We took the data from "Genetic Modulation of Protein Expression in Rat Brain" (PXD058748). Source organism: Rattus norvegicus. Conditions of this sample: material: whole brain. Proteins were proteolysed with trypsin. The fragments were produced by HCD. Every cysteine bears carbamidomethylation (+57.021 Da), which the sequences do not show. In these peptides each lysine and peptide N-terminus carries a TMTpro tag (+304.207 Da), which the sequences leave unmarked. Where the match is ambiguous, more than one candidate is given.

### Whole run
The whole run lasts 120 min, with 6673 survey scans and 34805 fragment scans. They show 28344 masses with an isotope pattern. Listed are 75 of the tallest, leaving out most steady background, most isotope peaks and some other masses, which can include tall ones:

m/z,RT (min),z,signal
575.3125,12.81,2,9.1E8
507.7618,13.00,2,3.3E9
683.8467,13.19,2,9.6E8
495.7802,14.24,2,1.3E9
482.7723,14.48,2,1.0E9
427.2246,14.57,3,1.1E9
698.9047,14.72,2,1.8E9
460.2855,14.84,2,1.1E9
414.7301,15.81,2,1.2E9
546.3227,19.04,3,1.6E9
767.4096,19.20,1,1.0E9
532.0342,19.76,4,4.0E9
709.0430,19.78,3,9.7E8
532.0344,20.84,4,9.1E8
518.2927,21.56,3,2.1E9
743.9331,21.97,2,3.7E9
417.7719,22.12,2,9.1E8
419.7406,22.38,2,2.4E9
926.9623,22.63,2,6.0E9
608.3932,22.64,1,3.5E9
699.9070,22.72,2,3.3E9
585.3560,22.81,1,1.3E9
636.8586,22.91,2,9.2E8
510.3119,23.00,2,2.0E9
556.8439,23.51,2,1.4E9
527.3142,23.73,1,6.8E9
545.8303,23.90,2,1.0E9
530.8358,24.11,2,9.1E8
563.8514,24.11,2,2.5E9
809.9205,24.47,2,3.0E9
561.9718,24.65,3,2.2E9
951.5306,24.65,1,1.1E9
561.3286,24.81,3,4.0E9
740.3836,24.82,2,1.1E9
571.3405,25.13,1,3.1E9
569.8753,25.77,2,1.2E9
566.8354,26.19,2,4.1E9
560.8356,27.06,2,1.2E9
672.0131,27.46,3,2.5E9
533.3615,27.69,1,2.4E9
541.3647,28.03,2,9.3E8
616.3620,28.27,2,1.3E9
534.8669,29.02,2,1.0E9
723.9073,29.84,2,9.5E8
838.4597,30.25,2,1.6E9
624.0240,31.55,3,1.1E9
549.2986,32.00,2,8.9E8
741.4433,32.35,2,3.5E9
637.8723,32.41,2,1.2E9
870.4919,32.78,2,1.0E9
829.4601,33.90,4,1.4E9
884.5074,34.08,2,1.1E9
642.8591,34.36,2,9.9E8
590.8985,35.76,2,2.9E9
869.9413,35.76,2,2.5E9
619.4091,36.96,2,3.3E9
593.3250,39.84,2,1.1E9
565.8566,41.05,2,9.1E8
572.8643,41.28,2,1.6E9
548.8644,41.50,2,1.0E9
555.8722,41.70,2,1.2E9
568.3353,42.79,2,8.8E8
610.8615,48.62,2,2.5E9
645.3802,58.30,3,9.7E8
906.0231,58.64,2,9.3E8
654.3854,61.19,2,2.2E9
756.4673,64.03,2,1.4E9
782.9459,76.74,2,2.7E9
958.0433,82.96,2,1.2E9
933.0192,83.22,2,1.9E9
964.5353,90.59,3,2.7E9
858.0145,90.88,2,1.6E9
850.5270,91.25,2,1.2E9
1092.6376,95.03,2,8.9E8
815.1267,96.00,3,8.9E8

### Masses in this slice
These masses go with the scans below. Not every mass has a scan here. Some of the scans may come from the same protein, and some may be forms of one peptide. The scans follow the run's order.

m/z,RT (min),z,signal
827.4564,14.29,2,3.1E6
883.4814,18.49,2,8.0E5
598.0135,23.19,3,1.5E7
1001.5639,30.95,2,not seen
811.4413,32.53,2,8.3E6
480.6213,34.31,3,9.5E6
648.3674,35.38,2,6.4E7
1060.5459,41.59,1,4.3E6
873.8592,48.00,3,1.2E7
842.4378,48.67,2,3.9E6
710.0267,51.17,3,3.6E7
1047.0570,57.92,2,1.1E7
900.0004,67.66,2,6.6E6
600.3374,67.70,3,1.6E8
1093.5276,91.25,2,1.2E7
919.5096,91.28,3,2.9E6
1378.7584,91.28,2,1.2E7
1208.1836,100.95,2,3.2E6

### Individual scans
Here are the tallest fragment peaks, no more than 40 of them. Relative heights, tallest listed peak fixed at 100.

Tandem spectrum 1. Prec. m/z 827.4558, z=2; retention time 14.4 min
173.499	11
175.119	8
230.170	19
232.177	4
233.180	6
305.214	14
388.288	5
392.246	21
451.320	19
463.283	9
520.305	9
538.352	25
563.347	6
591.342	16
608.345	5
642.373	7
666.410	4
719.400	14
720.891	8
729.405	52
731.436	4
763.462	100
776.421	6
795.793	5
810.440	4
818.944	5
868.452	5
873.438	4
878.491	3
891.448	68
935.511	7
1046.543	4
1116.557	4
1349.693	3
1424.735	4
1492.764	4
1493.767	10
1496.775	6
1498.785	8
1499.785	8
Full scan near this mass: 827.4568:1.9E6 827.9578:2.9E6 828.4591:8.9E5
Suggested sequence: SAGAQGDPQSK
P(correct): 0.99
Alternative assignments: nothing close
Explained peaks:
y1	451.320
y2	538.352
y3	666.410
y4	763.462
y5	878.491
y6	935.511
b1	392.246
b2	463.283
b3	520.305
b4	591.342
b5	719.400
b6	776.421
b7	891.448
b9	1116.557
y7-NH3	1046.543
b7-H2O	873.438
a4	563.347
parent-NH3++	818.944
whole tag	305.214

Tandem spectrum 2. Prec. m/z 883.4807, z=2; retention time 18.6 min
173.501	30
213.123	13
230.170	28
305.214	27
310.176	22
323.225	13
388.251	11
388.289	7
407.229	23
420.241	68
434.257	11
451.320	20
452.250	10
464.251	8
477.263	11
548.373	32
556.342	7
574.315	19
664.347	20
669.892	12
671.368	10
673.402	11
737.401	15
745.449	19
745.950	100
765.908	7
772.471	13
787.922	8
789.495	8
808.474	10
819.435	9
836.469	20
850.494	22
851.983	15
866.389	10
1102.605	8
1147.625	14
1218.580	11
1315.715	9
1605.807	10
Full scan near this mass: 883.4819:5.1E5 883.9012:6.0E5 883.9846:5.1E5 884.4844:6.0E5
Suggested sequence: EETPAEEQPK
P(correct): 0.90
Alternative assignments: nothing close
Explained peaks:
y1	451.320
y2	548.373
y7	1102.605
b1	434.257
b3	664.347
b8	1218.580
whole tag	305.214

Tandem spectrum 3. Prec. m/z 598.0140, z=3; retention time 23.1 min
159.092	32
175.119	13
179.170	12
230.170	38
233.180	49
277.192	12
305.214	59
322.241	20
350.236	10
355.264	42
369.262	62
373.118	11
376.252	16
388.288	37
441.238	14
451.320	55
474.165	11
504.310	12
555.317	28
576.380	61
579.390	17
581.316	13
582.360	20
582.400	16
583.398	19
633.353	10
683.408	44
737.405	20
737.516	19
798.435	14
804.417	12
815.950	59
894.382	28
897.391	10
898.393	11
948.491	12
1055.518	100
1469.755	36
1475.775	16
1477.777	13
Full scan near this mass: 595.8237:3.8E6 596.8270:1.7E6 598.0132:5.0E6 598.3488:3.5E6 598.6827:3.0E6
Suggested sequence: KPCDTMK
P(correct): 0.99
Alternative assignments: nothing close
Explained peaks:
y1	451.320
y2	582.360
y3	683.408
y4	798.435
y6	1055.518
b1	737.516
b1++	369.262
b4++	555.317
int PCD	373.118
int PCDT	474.165
whole tag	305.214

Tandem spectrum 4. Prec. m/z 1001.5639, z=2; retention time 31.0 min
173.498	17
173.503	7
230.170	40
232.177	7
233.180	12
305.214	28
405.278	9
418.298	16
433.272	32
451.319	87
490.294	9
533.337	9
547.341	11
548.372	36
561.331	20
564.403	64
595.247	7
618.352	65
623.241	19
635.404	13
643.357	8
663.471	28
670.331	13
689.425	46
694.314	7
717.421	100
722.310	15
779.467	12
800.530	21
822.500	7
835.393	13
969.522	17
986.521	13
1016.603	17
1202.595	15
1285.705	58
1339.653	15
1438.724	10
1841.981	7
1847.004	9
Suggested sequence: QGAGVPGDSEHVLK
P(correct): 0.99
Alternative assignments: nothing close
Explained peaks:
y1	451.319
y2	564.403
y3	663.471
y4	800.530
y6	1016.603
y9	1285.705
y9++	643.357
b1	433.272
b2	490.294
b3	561.331
b4	618.352
b5	717.421
b8	986.521
b10	1202.595
b11	1339.653
b11++	670.331
b12	1438.724
a1	405.278
a3	533.337
a5	689.425
int PGDSEH	623.241
whole tag	305.214

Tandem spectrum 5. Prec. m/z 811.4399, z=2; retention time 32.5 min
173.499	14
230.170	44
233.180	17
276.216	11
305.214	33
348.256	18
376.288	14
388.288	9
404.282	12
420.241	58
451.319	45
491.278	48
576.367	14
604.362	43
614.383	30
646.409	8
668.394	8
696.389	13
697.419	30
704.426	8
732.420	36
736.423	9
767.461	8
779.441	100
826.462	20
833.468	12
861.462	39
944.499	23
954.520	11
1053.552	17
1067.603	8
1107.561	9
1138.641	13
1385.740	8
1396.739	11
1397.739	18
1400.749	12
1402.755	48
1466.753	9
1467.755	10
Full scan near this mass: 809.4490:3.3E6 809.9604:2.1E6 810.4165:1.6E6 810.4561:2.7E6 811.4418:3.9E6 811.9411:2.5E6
Suggested sequence: DALQEM[Oxidation]YK
P(correct): 0.99
Alternative assignments: nothing close
Explained peaks:
y1	451.319
y2	614.383
b1	420.241
b2	491.278
b3	604.362
b4	732.420
b5	861.462
y3-CH4SO	697.419
y4-CH4SO	826.462
y5-CH4SO	954.520
y6-CH4SO	1067.603
y7-CH4SO	1138.641
b6-CH4SO	944.499
b7-CH4SO	1107.561
a3	576.367
a4	704.426
a5	833.468
parent-CH4SO++	779.441
whole tag	305.214

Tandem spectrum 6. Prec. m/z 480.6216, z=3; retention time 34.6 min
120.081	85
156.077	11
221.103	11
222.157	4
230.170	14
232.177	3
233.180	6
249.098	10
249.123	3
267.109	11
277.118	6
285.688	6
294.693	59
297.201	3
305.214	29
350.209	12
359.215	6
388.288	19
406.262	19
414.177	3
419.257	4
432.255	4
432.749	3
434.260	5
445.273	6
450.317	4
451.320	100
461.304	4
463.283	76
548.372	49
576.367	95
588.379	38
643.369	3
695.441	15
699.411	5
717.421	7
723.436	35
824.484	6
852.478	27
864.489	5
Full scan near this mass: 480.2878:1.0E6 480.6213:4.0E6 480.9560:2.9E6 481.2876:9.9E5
Suggested sequence: TGLFEHK
P(correct): 0.99
Alternative assignments: nothing close
Explained peaks:
y1	451.320
y2	588.379
y2++	294.693
y3	717.421
y3++	359.215
y4	864.489
y4++	432.749
b1	406.262
b2	463.283
b3	576.367
b4	723.436
b5	852.478
y3-H2O	699.411
y3-H2O++	350.209
b2-H2O	445.273
a3	548.372
a4	695.441
a5	824.484
int EH-H2O	249.098
int FE-CO	249.123
int EH	267.109
int FE	277.118
int FEH	414.177
imm. F	120.081
whole tag	305.214

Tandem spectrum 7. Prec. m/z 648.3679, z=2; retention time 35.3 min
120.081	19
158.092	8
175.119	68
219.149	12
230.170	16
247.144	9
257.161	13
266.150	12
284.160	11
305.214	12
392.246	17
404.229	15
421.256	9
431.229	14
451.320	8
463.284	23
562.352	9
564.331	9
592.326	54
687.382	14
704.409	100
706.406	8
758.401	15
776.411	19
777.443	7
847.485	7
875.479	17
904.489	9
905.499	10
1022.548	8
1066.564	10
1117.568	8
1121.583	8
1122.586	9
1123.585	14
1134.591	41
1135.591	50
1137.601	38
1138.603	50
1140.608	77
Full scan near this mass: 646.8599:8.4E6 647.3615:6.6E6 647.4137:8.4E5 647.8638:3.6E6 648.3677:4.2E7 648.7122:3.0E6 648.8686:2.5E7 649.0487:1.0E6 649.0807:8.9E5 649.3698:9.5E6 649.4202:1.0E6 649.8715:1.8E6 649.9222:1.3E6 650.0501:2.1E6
Suggested sequence: SAEPSVFVR
P(correct): 0.99
Alternative assignments: nothing close
Explained peaks:
y1	175.119
y3	421.256
y6	704.409
y8	904.489
b1	392.246
b2	463.284
b3	592.326
b5	776.411
b6	875.479
b7	1022.548
y1-NH3	158.092
y2-NH3	257.161
y3-NH3	404.229
y6-NH3	687.382
b5-H2O	758.401
a3	564.331
a6	847.485
int VF-CO	219.149
int VF	247.144
int PSV-H2O	266.150
int PSV	284.160
int PSVF	431.229
imm. F	120.081
whole tag	305.214
y8 isotope	905.499

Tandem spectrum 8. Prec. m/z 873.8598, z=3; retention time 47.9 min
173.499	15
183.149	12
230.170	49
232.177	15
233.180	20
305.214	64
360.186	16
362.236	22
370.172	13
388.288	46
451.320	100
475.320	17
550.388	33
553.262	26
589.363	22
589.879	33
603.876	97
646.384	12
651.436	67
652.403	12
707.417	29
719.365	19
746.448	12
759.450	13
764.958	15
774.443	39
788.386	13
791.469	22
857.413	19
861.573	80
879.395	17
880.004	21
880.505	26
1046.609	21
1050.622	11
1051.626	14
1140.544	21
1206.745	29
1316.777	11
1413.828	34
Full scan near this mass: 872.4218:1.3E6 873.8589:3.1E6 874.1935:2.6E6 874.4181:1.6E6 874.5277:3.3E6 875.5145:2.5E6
Suggested sequence: GLNGQKPPGATEPITVK
P(correct): 0.99
Alternative assignments: nothing close
Explained peaks:
y1	451.320
y2	550.388
y3	651.436
y5	861.573
y10	1316.777
y11	1413.828
y11++	707.417
b1	362.236
b2	475.320
b3	589.363
b4	646.384
b5	774.443
b6	1206.745
b6++	603.876
b7++	652.403
b10++	764.958
b12++	880.004
a5	746.448
int PPGATE	553.262
whole tag	305.214
b12++ isotope	880.505

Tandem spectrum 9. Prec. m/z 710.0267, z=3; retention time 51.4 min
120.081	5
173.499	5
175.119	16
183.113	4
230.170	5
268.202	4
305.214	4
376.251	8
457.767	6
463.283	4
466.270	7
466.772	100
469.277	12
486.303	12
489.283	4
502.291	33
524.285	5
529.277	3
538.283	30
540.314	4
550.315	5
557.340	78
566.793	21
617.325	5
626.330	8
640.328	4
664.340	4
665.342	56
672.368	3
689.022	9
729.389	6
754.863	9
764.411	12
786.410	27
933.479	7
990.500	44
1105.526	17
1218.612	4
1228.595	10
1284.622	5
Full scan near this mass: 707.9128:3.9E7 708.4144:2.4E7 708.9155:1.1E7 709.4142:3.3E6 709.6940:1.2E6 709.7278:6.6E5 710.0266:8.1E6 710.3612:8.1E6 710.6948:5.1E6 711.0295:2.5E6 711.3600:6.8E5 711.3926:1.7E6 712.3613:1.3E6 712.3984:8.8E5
Suggested sequence: ASSDVM[Oxidation]LNGFGGDAPTLR
P(correct): 0.99
Alternative assignments: nothing close
Explained peaks:
y1	175.119
y4	486.303
y5	557.340
y6	672.368
y7	729.389
y8	786.410
y9	933.479
y10	990.500
b1	376.251
b2	463.283
b3	550.315
b4	665.342
b5	764.411
y4-NH3	469.277
y5-NH3	540.314
imm. F	120.081
whole tag	305.214

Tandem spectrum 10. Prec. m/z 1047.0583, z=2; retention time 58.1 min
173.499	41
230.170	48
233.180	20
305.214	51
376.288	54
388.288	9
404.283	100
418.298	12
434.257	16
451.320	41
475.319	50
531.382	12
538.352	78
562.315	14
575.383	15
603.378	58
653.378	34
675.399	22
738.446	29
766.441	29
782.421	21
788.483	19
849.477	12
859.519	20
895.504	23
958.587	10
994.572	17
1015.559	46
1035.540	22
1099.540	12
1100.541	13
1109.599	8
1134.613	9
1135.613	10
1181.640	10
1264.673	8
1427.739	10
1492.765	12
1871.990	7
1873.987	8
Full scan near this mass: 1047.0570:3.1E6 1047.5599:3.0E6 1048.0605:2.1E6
Suggested sequence: VAQYM[Oxidation]ADVLEDSK
P(correct): 0.99
Alternative assignments: nothing close
Explained peaks:
y1	451.320
y2	538.352
y3	653.378
y4	782.421
y5	895.504
y6	994.572
y7	1109.599
b1	404.283
b2	475.319
b3	603.378
b4	766.441
b7	1099.540
b5-CH4SO	849.477
b7-CH4SO	1035.540
b8-CH4SO	1134.613
a1	376.288
a3	575.383
a4	738.446
whole tag	305.214
b7 isotope	1100.541
b8-CH4SO isotope	1135.613

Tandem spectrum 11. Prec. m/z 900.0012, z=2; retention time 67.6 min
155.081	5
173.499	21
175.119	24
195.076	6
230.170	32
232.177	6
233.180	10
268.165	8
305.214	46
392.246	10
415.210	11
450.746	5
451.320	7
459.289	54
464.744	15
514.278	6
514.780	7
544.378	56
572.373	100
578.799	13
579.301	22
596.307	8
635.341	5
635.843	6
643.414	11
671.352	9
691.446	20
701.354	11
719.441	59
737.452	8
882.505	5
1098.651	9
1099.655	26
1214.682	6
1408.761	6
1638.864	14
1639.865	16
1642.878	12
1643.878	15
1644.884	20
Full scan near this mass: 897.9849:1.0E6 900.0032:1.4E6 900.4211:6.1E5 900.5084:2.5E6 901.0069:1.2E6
Suggested sequence: SGHDQVVELLLER
P(correct): 0.90
Alternative assignments: nothing close
Explained peaks:
y1	175.119
y5	643.414
y9	1098.651
b1	392.246
b4	701.354
b6++	464.744
b7++	514.278
b8++	578.799
b9++	635.341
whole tag	305.214
b7++ isotope	514.780
b9++ isotope	635.843

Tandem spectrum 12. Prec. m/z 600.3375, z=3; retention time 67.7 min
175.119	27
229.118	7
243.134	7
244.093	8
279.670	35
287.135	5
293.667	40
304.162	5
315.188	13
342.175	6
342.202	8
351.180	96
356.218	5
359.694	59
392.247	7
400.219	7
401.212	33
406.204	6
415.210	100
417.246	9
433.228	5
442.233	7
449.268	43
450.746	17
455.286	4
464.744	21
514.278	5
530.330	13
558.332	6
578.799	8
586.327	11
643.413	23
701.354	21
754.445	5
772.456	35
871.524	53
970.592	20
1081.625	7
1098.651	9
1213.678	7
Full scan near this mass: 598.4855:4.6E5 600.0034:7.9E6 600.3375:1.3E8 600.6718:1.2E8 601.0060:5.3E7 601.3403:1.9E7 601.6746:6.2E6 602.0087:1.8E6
Same neutral mass as scan 11, at another charge and at about the same time. Shared peaks include that scan's b1, b4, b6++, b7++, b8++, y1, y5 and y9.
Suggested sequence: SGHDQVVELLLER
P(correct): 0.99
Alternative assignments: nothing close
Explained peaks:
y1	175.119
y2	304.162
y3	417.246
y4	530.330
y5	643.413
y6	772.456
y7	871.524
y8	970.592
y9	1098.651
y10	1213.678
b1	392.247
b2	449.268
b3	586.327
b3++	293.667
b4	701.354
b4++	351.180
b5++	415.210
b6++	464.744
b7++	514.278
b8++	578.799
y2-NH3	287.135
y3-NH3	400.219
y6-H2O	754.445
y9-NH3	1081.625
b4-H2O++	342.175
b5-H2O++	406.204
a3	558.332
int VE	229.118
int EL	243.134
int DQ	244.093
int VEL	342.202
int ELL	356.218
int DQVV	442.233
int VELL	455.286

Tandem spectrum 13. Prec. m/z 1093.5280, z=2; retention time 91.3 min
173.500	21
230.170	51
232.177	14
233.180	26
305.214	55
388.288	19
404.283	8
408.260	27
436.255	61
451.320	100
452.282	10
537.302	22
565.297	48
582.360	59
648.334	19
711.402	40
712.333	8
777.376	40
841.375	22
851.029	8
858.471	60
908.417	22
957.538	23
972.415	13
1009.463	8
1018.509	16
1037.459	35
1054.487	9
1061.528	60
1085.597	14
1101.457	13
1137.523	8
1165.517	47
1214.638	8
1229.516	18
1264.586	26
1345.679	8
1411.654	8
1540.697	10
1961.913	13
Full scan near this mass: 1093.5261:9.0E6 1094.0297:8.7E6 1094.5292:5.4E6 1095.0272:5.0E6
Suggested sequence: MEM[Oxidation]EMEQVFEMK
P(correct): 0.99
Alternative assignments: nothing close
Explained peaks:
y1	451.320
y2	582.360
y3	711.402
y4	858.471
y5	957.538
y6	1085.597
y7	1214.638
y8	1345.679
b1	436.255
b2	565.297
b3	712.333
b4	841.375
b5	972.415
b6	1101.457
b7	1229.516
b3-CH4SO	648.334
b4-CH4SO	777.376
b5-CH4SO	908.417
b6-CH4SO	1037.459
b7-CH4SO	1165.517
b8-CH4SO	1264.586
b9-CH4SO	1411.654
b10-CH4SO	1540.697
a1	408.260
a2	537.302
parent-CH4SO++	1061.528
whole tag	305.214

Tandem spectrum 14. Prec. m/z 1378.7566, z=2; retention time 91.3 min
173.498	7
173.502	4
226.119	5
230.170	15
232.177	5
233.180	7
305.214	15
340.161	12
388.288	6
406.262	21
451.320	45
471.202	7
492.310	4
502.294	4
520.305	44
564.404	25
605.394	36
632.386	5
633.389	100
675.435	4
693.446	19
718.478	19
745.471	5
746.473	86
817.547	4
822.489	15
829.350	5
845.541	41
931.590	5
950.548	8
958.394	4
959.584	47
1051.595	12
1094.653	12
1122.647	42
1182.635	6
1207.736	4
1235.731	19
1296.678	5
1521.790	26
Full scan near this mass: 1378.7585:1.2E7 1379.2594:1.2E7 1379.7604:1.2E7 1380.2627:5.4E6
Suggested sequence: TNLIVNYLPQNMTQEELK
P(correct): 0.99
Alternative assignments: nothing close
Explained peaks:
y1	451.320
y2	564.404
y3	693.446
y4	822.489
y5	950.548
y6	1051.595
y7	1182.635
y8	1296.678
y10	1521.790
b1	406.262
b2	520.305
b3	633.389
b4	746.473
b5	845.541
b6	959.584
b7	1122.647
b8	1235.731
y3-H2O	675.435
b2-H2O	502.294
a2	492.310
a3	605.394
a4	718.478
a5	817.547
a6	931.590
a7	1094.653
a8	1207.736
int PQ	226.119
int PQN	340.161
int PQNM	471.202
whole tag	305.214

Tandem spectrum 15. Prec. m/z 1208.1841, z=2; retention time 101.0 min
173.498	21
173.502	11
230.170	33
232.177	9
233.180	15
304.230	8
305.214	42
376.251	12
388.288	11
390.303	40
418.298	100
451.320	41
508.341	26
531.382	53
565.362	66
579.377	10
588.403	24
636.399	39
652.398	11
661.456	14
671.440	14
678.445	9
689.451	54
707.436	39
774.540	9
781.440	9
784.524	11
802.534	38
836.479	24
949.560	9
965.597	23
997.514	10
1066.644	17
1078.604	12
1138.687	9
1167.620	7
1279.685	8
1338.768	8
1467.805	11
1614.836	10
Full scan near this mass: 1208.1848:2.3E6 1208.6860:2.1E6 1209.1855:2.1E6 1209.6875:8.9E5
Suggested sequence: LLGTIYTAAEEIEAAGGK
P(correct): 0.99
Alternative assignments: nothing close
Explained peaks:
y1	451.320
y2	508.341
y3	565.362
y4	636.399
y5	707.436
y6	836.479
y7	949.560
y8	1078.604
b1	418.298
b2	531.382
b3	588.403
b4	689.451
b5	802.534
b6	965.597
b7	1066.644
b4-H2O	671.440
b5-H2O	784.524
a1	390.303
a4	661.456
a5	774.540
whole tag	305.214
Likely co-fragmented peptide: AYLESEVAISEELVQK/2 at m/z 1208.67, with y2 579.377, b3 652.398, y3 678.445, b4 781.440, b6 997.514, b8 1167.620

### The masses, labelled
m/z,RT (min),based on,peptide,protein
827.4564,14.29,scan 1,SAGAQGDPQSK,Iqsec3
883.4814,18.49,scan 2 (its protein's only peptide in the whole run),EETPAEEQPK,Synrg (rests on one peptide)
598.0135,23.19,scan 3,KPCDTMK,Gria1 (or a close relative)
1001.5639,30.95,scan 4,QGAGVPGDSEHVLK,Ank2
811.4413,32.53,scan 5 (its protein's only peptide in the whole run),DALQEM[Oxidation]YK,Agpat3 (rests on one peptide)
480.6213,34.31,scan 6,TGLFEHK,Ank2
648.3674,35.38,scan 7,SAEPSVFVR,Gria1 (or a close relative)
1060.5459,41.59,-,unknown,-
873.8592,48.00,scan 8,GLNGQKPPGATEPITVK,Elavl2
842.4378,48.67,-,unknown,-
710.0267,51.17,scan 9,ASSDVM[Oxidation]LNGFGGDAPTLR,Ank2
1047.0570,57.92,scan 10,VAQYM[Oxidation]ADVLEDSK,Atp6v1c1
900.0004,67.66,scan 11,SGHDQVVELLLER,Ank2
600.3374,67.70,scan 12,SGHDQVVELLLER,Ank2
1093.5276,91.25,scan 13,MEM[Oxidation]EMEQVFEMK,Septin7
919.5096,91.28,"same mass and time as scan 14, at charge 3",TNLIVNYLPQNMTQEELK,Elavl2
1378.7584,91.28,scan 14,TNLIVNYLPQNMTQEELK,Elavl2
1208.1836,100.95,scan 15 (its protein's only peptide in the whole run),LLGTIYTAAEEIEAAGGK,Hsdl2 (rests on one peptide)

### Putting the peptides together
- Scans 3 and 7: 2 peptides of Glutamate receptor 1 (Gria1, P19490). These scans cover residues 690-698 and 730-736 of its 907 residues. Each could also come from a close relative.
- Scans 4, 6, 9, 11 and 12: 4 peptides of Ankyrin 2 (Ank2, A0A0G2KAS9). These scans cover residues 324-336, 1257-1274, 2016-2022 and 2309-2322 of its 4013 residues.
- Scans 8 and 14: 2 peptides of ELAV-like protein (Elavl2, A0ABK0LVM2). These scans cover residues 222-239 and 368-384 of its 542 residues.